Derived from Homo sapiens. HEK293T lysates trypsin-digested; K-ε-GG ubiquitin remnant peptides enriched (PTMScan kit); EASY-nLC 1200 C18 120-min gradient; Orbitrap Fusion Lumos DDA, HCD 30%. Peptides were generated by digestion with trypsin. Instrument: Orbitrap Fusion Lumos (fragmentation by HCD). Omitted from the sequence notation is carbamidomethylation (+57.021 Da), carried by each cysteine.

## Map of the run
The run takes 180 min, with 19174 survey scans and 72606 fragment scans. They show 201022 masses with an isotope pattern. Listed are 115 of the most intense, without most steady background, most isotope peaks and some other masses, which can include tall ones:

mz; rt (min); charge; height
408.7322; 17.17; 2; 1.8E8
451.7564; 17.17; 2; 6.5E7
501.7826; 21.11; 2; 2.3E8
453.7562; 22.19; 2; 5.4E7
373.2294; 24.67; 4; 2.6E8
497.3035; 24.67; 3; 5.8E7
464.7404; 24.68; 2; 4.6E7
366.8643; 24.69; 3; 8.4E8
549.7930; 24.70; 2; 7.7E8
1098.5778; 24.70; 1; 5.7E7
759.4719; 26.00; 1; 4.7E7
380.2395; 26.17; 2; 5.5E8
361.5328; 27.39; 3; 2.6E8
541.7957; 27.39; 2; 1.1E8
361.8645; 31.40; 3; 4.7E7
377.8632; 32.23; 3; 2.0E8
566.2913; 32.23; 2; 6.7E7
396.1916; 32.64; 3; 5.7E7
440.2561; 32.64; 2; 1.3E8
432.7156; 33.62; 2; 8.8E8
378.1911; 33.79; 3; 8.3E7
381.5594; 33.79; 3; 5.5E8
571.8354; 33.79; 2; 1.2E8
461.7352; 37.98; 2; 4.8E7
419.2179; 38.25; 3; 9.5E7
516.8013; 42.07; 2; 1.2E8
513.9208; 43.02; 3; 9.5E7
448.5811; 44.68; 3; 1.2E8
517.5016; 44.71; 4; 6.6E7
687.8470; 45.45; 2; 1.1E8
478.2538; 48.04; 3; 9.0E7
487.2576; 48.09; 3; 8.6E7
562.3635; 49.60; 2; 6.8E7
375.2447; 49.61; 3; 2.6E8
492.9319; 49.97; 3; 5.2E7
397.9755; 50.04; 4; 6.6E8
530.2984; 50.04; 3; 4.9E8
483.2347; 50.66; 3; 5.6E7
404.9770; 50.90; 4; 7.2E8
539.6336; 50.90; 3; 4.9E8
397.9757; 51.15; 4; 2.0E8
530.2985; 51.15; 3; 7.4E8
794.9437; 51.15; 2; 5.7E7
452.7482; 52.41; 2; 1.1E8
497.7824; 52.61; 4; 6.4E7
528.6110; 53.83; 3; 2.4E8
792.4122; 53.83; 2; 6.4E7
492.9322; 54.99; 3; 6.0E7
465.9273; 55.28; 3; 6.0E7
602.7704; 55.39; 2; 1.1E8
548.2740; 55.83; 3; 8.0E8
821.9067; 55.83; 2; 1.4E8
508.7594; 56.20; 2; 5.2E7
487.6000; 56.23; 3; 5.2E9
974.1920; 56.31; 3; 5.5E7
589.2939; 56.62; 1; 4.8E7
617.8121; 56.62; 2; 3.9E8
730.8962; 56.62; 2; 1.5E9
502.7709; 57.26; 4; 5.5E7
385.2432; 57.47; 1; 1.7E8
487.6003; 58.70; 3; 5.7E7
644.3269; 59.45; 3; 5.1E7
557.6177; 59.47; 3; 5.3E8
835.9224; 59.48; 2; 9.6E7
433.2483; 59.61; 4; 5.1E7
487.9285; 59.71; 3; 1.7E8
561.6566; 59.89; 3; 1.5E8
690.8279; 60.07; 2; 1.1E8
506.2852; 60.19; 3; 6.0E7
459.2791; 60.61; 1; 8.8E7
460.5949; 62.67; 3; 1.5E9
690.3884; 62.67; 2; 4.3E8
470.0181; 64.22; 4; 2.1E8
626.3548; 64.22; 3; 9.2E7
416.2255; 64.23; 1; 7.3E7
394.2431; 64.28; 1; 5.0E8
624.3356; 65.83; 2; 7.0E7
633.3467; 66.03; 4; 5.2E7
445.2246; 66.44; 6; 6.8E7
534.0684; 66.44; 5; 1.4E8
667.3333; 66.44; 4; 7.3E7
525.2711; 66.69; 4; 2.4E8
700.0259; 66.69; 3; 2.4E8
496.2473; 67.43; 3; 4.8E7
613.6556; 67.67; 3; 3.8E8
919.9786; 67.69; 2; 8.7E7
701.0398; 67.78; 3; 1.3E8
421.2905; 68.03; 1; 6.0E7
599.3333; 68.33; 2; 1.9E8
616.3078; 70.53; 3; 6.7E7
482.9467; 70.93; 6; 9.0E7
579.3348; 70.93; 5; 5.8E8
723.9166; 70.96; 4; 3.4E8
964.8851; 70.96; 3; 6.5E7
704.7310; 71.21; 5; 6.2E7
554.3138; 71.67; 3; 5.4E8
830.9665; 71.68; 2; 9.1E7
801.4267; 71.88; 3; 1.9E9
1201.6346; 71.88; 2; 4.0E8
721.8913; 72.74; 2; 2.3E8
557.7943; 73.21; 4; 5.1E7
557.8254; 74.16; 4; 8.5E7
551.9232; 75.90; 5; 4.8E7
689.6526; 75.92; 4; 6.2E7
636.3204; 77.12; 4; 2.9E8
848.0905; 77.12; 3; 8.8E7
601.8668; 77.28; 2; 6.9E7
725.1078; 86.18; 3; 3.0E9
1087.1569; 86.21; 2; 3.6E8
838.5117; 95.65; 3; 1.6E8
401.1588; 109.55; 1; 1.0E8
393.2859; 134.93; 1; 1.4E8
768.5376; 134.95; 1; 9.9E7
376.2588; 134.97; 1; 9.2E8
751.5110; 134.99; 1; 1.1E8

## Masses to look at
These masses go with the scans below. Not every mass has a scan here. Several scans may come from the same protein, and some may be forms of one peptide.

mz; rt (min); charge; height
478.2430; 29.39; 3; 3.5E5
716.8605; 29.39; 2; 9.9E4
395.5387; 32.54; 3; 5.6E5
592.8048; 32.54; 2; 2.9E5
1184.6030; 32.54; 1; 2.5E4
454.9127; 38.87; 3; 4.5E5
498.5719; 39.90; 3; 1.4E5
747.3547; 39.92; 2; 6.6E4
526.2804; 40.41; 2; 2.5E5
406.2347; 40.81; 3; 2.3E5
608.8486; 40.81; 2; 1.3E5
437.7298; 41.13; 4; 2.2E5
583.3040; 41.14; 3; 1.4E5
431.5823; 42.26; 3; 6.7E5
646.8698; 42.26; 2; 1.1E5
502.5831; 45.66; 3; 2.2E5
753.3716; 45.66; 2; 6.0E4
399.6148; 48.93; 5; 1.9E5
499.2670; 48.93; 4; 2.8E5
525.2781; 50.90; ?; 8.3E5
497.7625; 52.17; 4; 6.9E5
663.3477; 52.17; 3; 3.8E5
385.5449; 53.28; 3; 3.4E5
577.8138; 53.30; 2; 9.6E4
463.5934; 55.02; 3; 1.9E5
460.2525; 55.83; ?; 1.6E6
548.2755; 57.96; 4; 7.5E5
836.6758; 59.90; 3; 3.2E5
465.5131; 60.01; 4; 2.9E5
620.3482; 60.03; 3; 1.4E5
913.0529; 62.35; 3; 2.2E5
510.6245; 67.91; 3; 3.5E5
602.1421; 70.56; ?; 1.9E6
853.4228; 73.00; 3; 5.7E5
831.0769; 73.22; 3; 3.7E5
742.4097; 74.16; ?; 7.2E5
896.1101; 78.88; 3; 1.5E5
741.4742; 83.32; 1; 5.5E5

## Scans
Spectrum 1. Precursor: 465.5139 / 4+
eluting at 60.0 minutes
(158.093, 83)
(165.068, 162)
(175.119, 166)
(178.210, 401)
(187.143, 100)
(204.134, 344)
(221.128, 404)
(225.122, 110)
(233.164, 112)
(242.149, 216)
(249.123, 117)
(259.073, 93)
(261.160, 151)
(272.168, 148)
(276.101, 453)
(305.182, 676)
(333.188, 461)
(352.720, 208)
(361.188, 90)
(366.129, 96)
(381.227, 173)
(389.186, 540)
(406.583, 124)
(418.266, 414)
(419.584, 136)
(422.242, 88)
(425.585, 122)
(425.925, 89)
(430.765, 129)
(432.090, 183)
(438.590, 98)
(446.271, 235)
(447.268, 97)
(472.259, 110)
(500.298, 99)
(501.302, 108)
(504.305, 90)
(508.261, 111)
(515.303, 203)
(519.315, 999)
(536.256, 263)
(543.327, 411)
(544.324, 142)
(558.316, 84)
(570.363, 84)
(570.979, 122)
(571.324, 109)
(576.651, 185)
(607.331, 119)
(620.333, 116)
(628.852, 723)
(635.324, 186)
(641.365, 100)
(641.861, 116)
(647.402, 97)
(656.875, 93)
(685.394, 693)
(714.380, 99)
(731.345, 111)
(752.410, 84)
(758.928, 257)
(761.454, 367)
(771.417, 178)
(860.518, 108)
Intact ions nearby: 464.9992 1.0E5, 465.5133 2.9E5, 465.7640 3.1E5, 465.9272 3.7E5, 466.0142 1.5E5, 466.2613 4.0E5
Call: LQTFLSK(+114.04)RPMPLSAR, near certain, 99%
Peak annotations: 175.119 (y1), 333.188 (y3), 446.271 (y4), 543.327 (y5), 272.168 (y5++), 771.417 (y7), 628.852 (y10++), 685.394 (y11++), 758.928 (y12++), 242.149 (b2), 158.093 (y1-NH3), 620.333 (y10-NH3++), 225.122 (b2-NH3), 472.259 (b4-H2O)

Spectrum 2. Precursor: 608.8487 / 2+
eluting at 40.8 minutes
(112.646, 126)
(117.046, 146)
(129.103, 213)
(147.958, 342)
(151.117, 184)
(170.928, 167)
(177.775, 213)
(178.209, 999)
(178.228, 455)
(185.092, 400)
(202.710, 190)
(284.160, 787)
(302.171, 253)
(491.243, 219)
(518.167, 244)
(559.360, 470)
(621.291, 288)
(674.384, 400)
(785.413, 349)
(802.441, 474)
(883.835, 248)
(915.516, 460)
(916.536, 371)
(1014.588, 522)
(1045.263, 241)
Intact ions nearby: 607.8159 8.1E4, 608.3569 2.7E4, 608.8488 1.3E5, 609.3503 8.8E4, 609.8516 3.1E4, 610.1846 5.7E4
Call: TTVIQDGIK(+114.04)K, very likely, 95%
Peak annotations: 559.360 (y4), 674.384 (y5), 802.441 (y6), 915.516 (y7), 1014.588 (y8), 302.171 (b3), 129.103 (y1-H2O), 785.413 (y6-NH3), 185.092 (b2-H2O), 284.160 (b3-H2O)

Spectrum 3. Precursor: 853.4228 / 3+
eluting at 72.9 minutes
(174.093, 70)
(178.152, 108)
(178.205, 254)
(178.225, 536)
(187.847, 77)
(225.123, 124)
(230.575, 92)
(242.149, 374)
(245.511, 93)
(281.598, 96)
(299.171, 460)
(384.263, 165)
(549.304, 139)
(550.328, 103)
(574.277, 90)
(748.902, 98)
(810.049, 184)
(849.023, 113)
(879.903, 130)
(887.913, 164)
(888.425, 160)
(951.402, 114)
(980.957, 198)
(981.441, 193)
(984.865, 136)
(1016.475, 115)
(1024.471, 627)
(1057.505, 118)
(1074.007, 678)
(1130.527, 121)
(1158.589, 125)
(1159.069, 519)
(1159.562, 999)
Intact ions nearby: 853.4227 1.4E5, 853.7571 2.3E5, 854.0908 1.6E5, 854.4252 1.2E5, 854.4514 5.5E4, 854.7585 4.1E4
Call: unknown

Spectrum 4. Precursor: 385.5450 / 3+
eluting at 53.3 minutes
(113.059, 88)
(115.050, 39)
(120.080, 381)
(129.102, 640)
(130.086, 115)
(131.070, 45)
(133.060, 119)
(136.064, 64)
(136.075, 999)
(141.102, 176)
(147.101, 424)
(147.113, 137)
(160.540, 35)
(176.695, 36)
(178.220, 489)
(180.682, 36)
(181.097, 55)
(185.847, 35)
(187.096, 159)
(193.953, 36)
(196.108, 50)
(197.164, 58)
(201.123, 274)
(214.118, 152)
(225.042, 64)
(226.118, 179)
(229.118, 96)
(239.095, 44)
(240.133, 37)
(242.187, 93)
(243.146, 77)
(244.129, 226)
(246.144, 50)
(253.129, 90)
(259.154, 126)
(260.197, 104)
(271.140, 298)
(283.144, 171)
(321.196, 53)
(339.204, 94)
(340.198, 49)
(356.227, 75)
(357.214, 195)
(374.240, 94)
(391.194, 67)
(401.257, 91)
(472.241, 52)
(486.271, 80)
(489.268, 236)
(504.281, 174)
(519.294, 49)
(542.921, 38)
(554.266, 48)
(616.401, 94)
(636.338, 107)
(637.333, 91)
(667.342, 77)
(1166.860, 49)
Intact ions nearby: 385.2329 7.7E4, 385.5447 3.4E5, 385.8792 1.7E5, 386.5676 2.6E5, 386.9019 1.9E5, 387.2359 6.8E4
Call: LK(+114.04)YFDKLN, near certain, 99%
Peak annotations: 133.060 (y1), 246.144 (y2), 374.240 (y3), 489.268 (y4), 636.338 (y5), 356.227 (b2), 519.294 (b3), 391.194 (b5++), 115.050 (y1-H2O), 229.118 (y2-NH3), 357.214 (y3-NH3), 472.241 (y4-NH3), 339.204 (b2-NH3), 504.281 (FDKL internal), 120.080 (imm. F), 136.075 (imm. Y)

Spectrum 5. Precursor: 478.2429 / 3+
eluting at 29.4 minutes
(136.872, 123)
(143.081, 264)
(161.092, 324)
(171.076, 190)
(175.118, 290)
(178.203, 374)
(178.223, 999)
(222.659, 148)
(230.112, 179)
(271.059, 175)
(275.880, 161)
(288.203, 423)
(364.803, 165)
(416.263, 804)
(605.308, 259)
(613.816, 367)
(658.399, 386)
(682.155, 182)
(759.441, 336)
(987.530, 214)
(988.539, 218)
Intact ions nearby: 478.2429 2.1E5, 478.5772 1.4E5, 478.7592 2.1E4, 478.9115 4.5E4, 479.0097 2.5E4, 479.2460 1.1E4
Call: STQENNTK(+114.04)QLR, near certain, 99%
Peak annotations: 175.118 (y1), 288.203 (y2), 416.263 (y3), 658.399 (y4), 759.441 (y5), 987.530 (y7), 613.816 (y9-H2O++), 171.076 (b2-H2O), 161.092 (a2), 230.112 (TQ internal), 988.539 (y7 isotope)

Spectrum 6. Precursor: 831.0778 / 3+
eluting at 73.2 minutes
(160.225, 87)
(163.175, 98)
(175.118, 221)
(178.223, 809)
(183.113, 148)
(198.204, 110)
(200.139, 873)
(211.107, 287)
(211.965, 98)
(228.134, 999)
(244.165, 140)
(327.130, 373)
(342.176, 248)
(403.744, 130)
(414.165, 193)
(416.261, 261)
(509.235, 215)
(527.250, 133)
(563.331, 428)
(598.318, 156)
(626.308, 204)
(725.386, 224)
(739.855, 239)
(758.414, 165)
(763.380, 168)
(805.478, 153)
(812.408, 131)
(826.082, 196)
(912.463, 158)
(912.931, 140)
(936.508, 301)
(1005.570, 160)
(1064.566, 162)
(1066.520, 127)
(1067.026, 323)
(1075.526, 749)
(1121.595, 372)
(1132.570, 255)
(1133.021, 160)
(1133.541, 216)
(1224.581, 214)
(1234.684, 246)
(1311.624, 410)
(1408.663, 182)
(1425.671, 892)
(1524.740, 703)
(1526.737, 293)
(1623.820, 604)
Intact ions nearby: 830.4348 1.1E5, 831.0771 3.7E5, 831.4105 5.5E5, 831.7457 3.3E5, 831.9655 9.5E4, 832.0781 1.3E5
Call: NLNPNDSIVVNSCQMK(+114.04)FQLR, near certain, 99%
Peak annotations: 175.118 (y1), 416.261 (y3), 563.331 (y4), 805.478 (y5), 936.508 (y6), 1064.566 (y7), 1224.581 (y8), 1311.624 (y9), 1425.671 (y10), 1524.740 (y11), 1623.820 (y12), 812.408 (y12++), 912.463 (y14++), 1075.526 (y17++), 228.134 (b2), 342.176 (b3), 1408.663 (y10-NH3), 1066.520 (y17-H2O++), 1067.026 (y17-NH3++), 211.107 (b2-NH3), 200.139 (a2), 327.130 (PND internal), 414.165 (PNDS internal)

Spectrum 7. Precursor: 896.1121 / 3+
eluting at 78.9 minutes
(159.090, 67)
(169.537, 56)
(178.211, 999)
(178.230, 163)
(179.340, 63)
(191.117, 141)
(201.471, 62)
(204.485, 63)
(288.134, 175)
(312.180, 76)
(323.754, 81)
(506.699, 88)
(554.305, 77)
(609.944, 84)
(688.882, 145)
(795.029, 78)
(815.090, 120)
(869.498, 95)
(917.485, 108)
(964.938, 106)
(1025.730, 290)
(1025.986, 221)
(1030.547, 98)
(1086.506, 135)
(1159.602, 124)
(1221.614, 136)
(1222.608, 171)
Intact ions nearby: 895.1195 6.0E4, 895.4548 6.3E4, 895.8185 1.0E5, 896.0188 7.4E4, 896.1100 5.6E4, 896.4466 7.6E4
Call: (+42.01)-TTPANAQNASK(+114.04)TWELSLYELHR, toss-up, 60%
Peak annotations: 312.180 (y2), 554.305 (y4), 917.485 (y7), 1159.602 (y9), 1221.614 (y20++), 159.090 (imm. W)

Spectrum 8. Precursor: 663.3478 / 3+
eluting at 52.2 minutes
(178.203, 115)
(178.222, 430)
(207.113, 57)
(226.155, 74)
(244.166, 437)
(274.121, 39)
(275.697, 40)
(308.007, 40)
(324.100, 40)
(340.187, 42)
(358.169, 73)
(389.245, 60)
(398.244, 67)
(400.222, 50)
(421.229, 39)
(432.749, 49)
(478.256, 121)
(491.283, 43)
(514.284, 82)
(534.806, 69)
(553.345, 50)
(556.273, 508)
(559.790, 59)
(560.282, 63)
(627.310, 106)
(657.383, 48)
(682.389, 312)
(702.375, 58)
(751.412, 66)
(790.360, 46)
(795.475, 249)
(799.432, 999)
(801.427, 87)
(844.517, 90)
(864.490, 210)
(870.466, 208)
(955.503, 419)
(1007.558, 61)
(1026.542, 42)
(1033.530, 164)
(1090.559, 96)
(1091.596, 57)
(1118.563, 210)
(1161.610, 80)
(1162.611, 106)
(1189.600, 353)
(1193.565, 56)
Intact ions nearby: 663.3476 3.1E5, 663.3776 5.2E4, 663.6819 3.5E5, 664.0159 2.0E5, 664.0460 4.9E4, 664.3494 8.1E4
Call: VSRPLELCYAPTK(+114.04)DPK, near certain, 99%
Peak annotations: 244.166 (y2), 702.375 (y5), 799.432 (y6), 400.222 (y6++), 870.466 (y7), 1033.530 (y8), 1193.565 (y9), 553.345 (b5), 682.389 (b6), 795.475 (b7), 398.244 (b7++), 955.503 (b8), 478.256 (b8++), 1118.563 (b9), 559.790 (b9++), 1189.600 (b10), 226.155 (y2-H2O), 1161.610 (a10), 274.121 (LC internal), 324.100 (CY internal), 340.187 (PLE internal), 358.169 (K(+114.04)D internal), 556.273 (PTK(+114.04)D internal), 1162.611 (a10 isotope)

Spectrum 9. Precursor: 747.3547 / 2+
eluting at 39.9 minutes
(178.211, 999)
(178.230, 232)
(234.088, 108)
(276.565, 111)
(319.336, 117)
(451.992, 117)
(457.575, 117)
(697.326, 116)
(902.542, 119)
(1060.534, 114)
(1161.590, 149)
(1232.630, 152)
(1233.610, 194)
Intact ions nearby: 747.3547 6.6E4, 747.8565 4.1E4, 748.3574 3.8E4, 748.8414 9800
Call: TCATDLQTK(+114.04)ADR, very likely, 90%
Peak annotations: 1060.534 (y8), 1161.590 (y9), 1232.630 (y10), 234.088 (a2)

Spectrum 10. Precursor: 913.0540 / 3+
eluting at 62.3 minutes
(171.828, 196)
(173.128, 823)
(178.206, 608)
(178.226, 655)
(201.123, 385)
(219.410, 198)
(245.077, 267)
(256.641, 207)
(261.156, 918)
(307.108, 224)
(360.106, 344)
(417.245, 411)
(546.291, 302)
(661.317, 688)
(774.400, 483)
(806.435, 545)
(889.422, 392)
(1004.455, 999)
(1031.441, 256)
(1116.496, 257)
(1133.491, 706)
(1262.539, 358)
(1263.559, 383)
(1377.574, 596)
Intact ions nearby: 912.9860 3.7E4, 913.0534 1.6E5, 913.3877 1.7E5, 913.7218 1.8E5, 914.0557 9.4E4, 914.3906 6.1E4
Call: SLGK(+114.04)DGSLEDDEDEEDDLDEGVGGK, near certain, 99%
Peak annotations: 261.156 (y3), 417.245 (y5), 546.291 (y6), 661.317 (y7), 774.400 (y8), 889.422 (y9), 1004.455 (y10), 1133.491 (y11), 1262.539 (y12), 1377.574 (y13), 201.123 (b2), 173.128 (a2), 245.077 (ED internal), 360.106 (EDD internal)

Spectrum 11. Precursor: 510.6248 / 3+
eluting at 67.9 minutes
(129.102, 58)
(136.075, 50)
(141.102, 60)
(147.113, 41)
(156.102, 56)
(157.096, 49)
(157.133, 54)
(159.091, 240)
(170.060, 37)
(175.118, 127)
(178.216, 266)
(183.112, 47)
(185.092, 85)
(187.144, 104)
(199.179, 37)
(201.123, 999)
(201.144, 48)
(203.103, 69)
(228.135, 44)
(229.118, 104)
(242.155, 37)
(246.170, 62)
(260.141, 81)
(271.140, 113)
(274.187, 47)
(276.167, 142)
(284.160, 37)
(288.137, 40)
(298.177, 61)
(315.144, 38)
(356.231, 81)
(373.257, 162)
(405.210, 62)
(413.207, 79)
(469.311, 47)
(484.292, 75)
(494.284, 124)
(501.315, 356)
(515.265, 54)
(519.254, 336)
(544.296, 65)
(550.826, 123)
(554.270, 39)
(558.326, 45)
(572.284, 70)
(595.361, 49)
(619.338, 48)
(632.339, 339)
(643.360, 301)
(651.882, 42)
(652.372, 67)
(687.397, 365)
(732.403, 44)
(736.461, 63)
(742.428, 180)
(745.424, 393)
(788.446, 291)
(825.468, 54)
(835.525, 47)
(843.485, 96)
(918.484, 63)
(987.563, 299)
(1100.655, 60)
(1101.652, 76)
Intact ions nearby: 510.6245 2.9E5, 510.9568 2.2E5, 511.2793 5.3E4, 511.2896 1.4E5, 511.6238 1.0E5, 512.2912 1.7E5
Call: VK(+114.04)GPFVTWQVVR, near certain, 99%
Peak annotations: 175.118 (y1), 274.187 (y2), 373.257 (y3), 501.315 (y4), 687.397 (y5), 788.446 (y6), 643.360 (b5), 742.428 (b6), 843.485 (b7), 356.231 (y3-NH3), 484.292 (y4-NH3), 825.468 (b7-H2O), 515.265 (VTWQ internal), 159.091 (imm. W)

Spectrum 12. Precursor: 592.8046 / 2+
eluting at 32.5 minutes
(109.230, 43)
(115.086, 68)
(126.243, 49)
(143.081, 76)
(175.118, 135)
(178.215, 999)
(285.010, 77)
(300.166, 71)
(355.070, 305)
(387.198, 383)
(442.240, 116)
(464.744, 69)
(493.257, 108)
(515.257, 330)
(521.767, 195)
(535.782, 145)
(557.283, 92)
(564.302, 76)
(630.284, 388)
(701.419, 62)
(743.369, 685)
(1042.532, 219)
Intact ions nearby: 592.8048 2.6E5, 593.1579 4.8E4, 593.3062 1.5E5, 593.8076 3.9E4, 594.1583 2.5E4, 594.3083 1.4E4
Call: AAGK(+114.04)LDQPDR, near certain, 99%
Peak annotations: 175.118 (y1), 387.198 (y3), 515.257 (y4), 630.284 (y5), 743.369 (y6), 493.257 (y7++), 1042.532 (y8), 521.767 (y8++), 557.283 (y9++), 143.081 (b2), 442.240 (b4), 115.086 (a2), 300.166 (GK(+114.04) internal)

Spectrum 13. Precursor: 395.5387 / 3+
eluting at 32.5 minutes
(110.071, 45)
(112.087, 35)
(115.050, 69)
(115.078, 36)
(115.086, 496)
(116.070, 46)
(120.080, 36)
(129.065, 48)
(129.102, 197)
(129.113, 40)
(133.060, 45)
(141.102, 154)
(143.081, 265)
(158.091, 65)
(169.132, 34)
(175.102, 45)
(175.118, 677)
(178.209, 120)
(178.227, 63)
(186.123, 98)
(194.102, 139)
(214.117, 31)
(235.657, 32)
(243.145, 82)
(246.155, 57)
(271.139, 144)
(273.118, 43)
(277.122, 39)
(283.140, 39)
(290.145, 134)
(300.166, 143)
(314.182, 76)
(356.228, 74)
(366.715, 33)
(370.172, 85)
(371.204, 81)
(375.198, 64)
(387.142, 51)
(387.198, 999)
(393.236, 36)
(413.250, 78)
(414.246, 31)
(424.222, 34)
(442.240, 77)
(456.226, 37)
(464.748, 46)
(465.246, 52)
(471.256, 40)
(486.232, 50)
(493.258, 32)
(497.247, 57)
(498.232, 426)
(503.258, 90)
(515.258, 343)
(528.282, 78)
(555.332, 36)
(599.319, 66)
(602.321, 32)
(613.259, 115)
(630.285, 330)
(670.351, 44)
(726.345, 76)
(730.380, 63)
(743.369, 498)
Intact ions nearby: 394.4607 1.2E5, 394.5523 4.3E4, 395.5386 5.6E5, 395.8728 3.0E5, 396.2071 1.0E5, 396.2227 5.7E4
Same neutral mass as scan 12, in a different charge state and at about the same time. Recurring here: scan 12's b2, b4, y1, y3, y4, y5, y6 and y7++.
Call: AAGK(+114.04)LDQPDR, near certain, 99%
Peak annotations: 175.118 (y1), 290.145 (y2), 387.198 (y3), 194.102 (y3++), 515.258 (y4), 630.285 (y5), 743.369 (y6), 493.258 (y7++), 143.081 (b2), 442.240 (b4), 670.351 (b6), 158.091 (y1-NH3), 273.118 (y2-NH3), 370.172 (y3-NH3), 497.247 (y4-H2O), 498.232 (y4-NH3), 613.259 (y5-NH3), 726.345 (y6-NH3), 115.086 (a2), 414.246 (a4), 129.065 (AG internal), 300.166 (GK(+114.04) internal), 356.228 (K(+114.04)L internal), 371.204 (AGK(+114.04) internal), 413.250 (GK(+114.04)L internal), 471.256 (K(+114.04)LD internal), 599.319 (K(+114.04)LDQ internal), 112.087 (imm. R-NH3), 129.113 (imm. R)

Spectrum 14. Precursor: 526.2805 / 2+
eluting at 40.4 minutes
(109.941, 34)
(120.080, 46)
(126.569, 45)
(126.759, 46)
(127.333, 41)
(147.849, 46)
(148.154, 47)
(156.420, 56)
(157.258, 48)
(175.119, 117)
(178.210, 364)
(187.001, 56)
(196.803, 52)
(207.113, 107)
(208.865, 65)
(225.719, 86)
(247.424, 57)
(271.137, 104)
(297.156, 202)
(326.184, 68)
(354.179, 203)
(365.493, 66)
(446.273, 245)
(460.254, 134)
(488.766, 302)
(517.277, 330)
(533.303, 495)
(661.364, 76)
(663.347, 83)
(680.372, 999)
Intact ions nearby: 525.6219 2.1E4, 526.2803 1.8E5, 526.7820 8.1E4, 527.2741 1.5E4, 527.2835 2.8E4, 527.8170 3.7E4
Call: EK(+114.04)FSSALR, near certain, 99%
Peak annotations: 175.119 (y1), 446.273 (y4), 533.303 (y5), 680.372 (y6), 663.347 (y6-NH3), 354.179 (b2-H2O), 517.277 (p-H2O++), 120.080 (imm. F)

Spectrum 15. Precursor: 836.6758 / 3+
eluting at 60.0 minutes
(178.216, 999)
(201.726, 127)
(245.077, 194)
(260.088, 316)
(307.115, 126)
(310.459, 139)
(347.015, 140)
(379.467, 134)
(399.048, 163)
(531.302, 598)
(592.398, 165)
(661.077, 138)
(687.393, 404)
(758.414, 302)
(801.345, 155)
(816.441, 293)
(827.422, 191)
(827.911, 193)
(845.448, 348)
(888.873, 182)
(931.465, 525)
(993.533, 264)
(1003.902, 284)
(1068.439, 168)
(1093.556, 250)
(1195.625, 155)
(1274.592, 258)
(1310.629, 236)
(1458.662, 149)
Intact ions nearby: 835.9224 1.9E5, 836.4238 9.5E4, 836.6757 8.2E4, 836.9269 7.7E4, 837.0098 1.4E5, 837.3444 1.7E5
Call: DGSLEDDEDEEDDLDEGVGGK(+114.04)R, very likely, 90%
Peak annotations: 531.302 (y4), 687.393 (y6), 816.441 (y7), 931.465 (y8), 1274.592 (y11), 888.873 (y15++), 1003.902 (y17++), 1068.439 (y18++), 260.088 (b3)

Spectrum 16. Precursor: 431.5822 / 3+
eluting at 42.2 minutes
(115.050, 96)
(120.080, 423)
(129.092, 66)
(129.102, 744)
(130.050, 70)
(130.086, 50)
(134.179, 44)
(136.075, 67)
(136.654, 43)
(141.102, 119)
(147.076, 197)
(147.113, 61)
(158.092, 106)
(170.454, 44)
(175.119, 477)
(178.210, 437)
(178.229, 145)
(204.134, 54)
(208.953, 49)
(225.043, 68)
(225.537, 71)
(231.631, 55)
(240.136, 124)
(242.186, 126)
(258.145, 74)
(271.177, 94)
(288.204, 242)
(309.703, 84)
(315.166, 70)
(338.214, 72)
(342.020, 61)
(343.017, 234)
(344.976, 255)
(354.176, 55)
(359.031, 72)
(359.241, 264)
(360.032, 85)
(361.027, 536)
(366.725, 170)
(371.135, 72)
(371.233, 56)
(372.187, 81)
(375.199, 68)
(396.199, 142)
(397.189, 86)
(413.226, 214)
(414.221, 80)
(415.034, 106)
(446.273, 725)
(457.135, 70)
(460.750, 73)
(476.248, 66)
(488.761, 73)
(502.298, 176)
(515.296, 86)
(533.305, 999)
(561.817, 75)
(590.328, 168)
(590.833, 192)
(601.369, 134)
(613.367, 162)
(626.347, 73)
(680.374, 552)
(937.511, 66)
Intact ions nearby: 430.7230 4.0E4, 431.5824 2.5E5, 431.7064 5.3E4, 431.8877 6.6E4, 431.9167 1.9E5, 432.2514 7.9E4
Against scan 14, this peptide measures about 241.18 Da heavier. Recurring here: scan 14's y1, y4, y5 and y6.
Call: LKEK(+114.04)FSSALR, very likely, 95%
Peak annotations: 175.119 (y1), 288.204 (y2), 359.241 (y3), 446.273 (y4), 533.305 (y5), 680.374 (y6), 590.328 (y9++), 242.186 (b2), 371.233 (b3), 613.367 (b4), 158.092 (y1-NH3), 271.177 (y2-NH3), 515.296 (y5-H2O), 240.136 (KE-H2O internal), 258.145 (KE internal), 354.176 (EK(+114.04)-H2O internal), 372.187 (EK(+114.04) internal), 120.080 (imm. F), 590.833 (y9++ isotope)

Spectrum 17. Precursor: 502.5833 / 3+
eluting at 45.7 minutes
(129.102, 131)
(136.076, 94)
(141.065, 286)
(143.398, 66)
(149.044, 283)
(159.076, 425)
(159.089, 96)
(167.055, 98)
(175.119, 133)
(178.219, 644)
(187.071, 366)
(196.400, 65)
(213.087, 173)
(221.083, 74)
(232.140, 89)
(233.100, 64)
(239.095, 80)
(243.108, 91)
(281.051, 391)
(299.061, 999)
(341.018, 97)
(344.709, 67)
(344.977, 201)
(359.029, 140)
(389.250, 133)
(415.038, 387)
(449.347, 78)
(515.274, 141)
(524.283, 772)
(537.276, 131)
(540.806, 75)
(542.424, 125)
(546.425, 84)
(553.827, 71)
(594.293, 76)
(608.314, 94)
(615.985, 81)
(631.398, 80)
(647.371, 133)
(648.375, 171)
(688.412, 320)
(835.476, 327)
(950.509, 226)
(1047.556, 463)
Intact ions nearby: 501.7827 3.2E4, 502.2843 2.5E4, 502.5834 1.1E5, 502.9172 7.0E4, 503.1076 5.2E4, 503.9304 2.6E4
Call: GEASNPDFGK(+114.04)TIR, near certain, 99%
Peak annotations: 175.119 (y1), 389.250 (y3), 631.398 (y4), 688.412 (y5), 344.709 (y5++), 835.476 (y6), 950.509 (y7), 1047.556 (y8), 524.283 (y8++), 187.071 (b2), 515.274 (y8-H2O++), 159.076 (a2)

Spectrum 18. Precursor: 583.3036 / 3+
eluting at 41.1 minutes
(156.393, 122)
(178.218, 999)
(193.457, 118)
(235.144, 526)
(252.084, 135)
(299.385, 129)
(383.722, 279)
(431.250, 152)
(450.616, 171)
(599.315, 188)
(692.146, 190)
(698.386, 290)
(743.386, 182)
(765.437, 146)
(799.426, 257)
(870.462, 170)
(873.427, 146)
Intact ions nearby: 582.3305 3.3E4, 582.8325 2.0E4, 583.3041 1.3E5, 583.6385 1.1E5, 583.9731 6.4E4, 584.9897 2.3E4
Call: YVK(+114.04)TTGNATVDHLSK, very likely, 90%
Peak annotations: 599.315 (y5), 698.386 (y6), 799.426 (y7), 870.462 (y8), 743.386 (y13++), 235.144 (a2)

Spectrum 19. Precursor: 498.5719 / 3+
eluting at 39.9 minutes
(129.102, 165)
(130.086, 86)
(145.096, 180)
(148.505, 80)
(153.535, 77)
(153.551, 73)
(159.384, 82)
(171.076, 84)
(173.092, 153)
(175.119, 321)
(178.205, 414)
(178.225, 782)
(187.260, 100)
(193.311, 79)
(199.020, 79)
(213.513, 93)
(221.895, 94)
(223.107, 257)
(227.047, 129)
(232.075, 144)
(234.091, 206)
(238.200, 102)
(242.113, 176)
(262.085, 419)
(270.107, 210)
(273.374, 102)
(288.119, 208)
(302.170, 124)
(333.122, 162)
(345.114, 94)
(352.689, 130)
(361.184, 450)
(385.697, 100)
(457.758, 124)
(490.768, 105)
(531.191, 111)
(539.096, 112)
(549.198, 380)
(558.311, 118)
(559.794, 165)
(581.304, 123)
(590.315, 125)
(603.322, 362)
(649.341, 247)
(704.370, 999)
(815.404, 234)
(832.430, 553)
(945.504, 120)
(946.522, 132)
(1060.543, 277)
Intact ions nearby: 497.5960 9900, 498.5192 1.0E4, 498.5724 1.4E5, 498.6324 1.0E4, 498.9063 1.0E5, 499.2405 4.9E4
Call: TCATDLQTK(+114.04)ADR, near certain, 99%
Peak annotations: 175.119 (y1), 361.184 (y3), 603.322 (y4), 302.170 (y4++), 704.370 (y5), 352.689 (y5++), 832.430 (y6), 945.504 (y7), 1060.543 (y8), 581.304 (y9++), 262.085 (b2), 333.122 (b3), 549.198 (b5), 815.404 (y6-NH3), 531.191 (b5-H2O), 234.091 (a2), 145.096 (AT-CO internal), 173.092 (AT internal), 232.075 (CA internal), 270.107 (ATD-H2O internal), 288.119 (ATD internal)

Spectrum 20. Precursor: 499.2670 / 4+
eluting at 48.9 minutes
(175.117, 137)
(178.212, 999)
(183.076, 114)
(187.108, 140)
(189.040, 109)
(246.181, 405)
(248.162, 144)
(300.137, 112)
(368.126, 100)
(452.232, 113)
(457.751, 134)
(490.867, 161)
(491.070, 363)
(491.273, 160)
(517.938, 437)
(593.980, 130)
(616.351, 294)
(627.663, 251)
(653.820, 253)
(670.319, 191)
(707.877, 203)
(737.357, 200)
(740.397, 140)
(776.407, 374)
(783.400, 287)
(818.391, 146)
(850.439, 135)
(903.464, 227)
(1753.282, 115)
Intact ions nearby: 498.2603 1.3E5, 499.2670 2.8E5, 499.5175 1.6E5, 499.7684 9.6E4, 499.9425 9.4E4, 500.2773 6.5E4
Call: LTDIHGNVLQYHK(+114.04)DVK, near certain, 99%
Peak annotations: 246.181 (y2), 740.397 (y5), 903.464 (y6), 452.232 (y6++), 707.877 (y11++), 776.407 (y12++), 517.938 (y12+++), 593.980 (y14+++), 627.663 (y15+++), 850.439 (b8)

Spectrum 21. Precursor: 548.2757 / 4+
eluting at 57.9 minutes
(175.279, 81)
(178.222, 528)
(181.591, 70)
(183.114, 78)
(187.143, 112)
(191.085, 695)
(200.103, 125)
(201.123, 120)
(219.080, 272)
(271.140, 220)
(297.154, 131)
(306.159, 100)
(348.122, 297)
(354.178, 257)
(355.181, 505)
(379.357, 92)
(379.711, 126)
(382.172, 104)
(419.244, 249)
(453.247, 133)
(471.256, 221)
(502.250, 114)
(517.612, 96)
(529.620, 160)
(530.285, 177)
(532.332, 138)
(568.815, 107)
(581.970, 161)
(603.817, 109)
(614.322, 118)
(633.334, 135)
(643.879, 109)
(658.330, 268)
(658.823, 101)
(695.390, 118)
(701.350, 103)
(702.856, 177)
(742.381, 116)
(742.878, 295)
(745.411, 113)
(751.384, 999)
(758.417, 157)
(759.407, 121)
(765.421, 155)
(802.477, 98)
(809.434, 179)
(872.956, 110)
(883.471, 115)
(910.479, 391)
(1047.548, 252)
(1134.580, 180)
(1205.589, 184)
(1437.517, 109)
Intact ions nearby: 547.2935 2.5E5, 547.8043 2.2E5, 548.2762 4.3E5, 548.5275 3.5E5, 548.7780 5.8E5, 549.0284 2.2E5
Call: SMEVK(+114.04)PAQASHTNYLLMR, near certain, 99%
Peak annotations: 306.159 (y2), 419.244 (y3), 532.332 (y4), 695.390 (y5), 809.434 (y6), 910.479 (y7), 1047.548 (y8), 1134.580 (y9), 702.856 (y12++), 751.384 (y13++), 581.970 (y14+++), 219.080 (b2), 348.122 (b3), 658.330 (y11-H2O++), 658.823 (y11-NH3++), 742.381 (y13-H2O++), 742.878 (y13-NH3++), 191.085 (a2), 200.103 (AQ internal), 271.140 (AQA internal), 297.154 (PAQ internal), 453.247 (EVK(+114.04)-H2O internal), 471.256 (EVK(+114.04) internal)

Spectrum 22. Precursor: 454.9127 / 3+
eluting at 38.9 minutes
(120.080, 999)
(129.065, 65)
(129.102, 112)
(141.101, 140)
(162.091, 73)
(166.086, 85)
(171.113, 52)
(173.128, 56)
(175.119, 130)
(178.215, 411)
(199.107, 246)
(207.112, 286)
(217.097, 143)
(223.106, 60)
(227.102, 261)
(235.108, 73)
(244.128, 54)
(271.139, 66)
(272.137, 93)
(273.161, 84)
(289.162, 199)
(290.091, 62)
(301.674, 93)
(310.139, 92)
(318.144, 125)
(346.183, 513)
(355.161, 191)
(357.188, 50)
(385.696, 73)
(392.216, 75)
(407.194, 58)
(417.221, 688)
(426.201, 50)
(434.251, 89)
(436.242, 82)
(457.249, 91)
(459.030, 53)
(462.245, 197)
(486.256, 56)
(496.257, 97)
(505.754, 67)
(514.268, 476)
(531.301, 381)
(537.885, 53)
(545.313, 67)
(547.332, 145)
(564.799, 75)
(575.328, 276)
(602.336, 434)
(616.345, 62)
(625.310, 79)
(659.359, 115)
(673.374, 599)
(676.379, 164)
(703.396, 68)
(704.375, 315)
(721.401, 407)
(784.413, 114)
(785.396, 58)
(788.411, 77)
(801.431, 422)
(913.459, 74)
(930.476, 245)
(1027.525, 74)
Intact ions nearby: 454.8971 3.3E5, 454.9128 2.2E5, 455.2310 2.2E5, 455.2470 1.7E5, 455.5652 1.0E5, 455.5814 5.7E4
Call: RFSALEK(+114.04)AGGGR, near certain, 99%
Peak annotations: 175.119 (y1), 289.162 (y3), 346.183 (y4), 417.221 (y5), 659.359 (y6), 788.411 (y7), 462.245 (b4), 575.328 (b5), 704.375 (b6), 272.137 (y3-NH3), 385.696 (y7-H2O++), 434.251 (a4), 547.332 (a5), 676.379 (a6), 120.080 (imm. F)

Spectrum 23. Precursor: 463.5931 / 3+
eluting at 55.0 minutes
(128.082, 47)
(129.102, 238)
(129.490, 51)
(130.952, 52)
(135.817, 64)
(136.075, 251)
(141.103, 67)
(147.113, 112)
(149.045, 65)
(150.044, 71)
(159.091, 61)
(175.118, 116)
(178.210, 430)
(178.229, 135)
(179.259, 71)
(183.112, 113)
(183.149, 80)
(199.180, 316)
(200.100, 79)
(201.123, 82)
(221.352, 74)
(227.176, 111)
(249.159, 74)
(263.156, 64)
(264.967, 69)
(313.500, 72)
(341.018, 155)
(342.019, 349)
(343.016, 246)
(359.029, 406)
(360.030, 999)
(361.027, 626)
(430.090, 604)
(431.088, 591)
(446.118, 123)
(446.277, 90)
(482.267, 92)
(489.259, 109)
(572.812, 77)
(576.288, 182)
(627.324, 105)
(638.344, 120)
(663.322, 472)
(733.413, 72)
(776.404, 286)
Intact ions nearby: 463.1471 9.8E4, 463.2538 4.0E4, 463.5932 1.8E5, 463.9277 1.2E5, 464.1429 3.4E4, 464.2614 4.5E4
Call: ILGSK(+114.04)LSSWQR, near certain, 99%
Peak annotations: 175.118 (y1), 489.259 (y3), 576.288 (y4), 663.322 (y5), 776.404 (y6), 638.344 (y10++), 227.176 (b2), 199.180 (a2), 159.091 (imm. W)

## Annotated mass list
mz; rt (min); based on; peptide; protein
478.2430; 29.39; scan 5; STQENNTK(+114.04)QLR; TIAL1
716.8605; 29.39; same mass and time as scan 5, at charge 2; STQENNTK(+114.04)QLR; TIAL1
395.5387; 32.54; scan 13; AAGK(+114.04)LDQPDR; GTF3C1
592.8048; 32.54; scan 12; AAGK(+114.04)LDQPDR; GTF3C1
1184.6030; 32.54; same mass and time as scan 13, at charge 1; AAGK(+114.04)LDQPDR; GTF3C1
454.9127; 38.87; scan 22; RFSALEK(+114.04)AGGGR; GTF3C1
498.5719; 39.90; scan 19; TCATDLQTK(+114.04)ADR; BPNT1
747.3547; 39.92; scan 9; TCATDLQTK(+114.04)ADR; BPNT1
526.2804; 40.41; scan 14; EK(+114.04)FSSALR; GTF3C1
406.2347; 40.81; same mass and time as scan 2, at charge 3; TTVIQDGIK(+114.04)K; GTF3C1
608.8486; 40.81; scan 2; TTVIQDGIK(+114.04)K; GTF3C1
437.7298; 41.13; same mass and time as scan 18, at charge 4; YVK(+114.04)TTGNATVDHLSK; RING1
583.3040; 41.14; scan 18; YVK(+114.04)TTGNATVDHLSK; RING1
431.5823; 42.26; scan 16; LKEK(+114.04)FSSALR; GTF3C1
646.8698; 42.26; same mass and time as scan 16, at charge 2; LKEK(+114.04)FSSALR; GTF3C1
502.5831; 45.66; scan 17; GEASNPDFGK(+114.04)TIR; SLCO4A1
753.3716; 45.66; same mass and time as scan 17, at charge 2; GEASNPDFGK(+114.04)TIR; SLCO4A1
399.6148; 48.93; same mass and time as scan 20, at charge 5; LTDIHGNVLQYHK(+114.04)DVK; BPNT1
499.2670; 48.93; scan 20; LTDIHGNVLQYHK(+114.04)DVK; BPNT1
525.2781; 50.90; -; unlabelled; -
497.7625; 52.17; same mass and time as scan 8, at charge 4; VSRPLELCYAPTK(+114.04)DPK; RING1
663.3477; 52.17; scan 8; VSRPLELCYAPTK(+114.04)DPK; RING1
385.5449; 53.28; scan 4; LK(+114.04)YFDKLN; PRDX4
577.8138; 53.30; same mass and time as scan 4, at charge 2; LK(+114.04)YFDKLN; PRDX4
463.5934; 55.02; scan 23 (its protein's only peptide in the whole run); ILGSK(+114.04)LSSWQR; NCDN (rests on one peptide)
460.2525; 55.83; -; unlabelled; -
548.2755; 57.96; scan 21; SMEVK(+114.04)PAQASHTNYLLMR; GTF3C1
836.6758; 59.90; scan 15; DGSLEDDEDEEDDLDEGVGGK(+114.04)R; GTF3C1
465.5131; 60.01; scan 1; LQTFLSK(+114.04)RPMPLSAR; GTF3C1
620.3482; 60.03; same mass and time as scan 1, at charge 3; LQTFLSK(+114.04)RPMPLSAR; GTF3C1
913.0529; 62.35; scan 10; SLGK(+114.04)DGSLEDDEDEEDDLDEGVGGK; GTF3C1
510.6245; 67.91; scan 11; VK(+114.04)GPFVTWQVVR; GTF3C1
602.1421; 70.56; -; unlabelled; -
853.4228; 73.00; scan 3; unlabelled; -
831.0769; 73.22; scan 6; NLNPNDSIVVNSCQMK(+114.04)FQLR; GTF3C1
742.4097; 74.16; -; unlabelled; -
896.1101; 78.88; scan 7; (+42.01)-TTPANAQNASK(+114.04)TWELSLYELHR (uncertain); RING1, if the peptide is right
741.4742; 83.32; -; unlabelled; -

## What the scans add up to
- Scans 1, 2, 6, 10, 11, 12, 13, 14, 15, 16, 21 and 22: 11 peptides of General transcription factor 3C polypeptide 1 (GTF3C1, Q12789). These scans cover residues 677-686, 1156-1170, 1287-1298, 1374-1383, 1532-1541, 1605-1630, 1632-1649, 1661-1680 and 1765-1776 of its 2109 residues.
- Scans 8 and 18: 2 peptides of E3 ubiquitin-protein ligase RING1 (RING1, Q06587). These scans cover residues 283-297 and 391-406 of its 406 residues. Scan 7 may belong here too.
- Scans 9, 19 and 20: 2 peptides of 3'(2'),5'-bisphosphate nucleotidase 1 (BPNT1, O95861). These scans cover residues 41-52 and 262-277 of its 308 residues.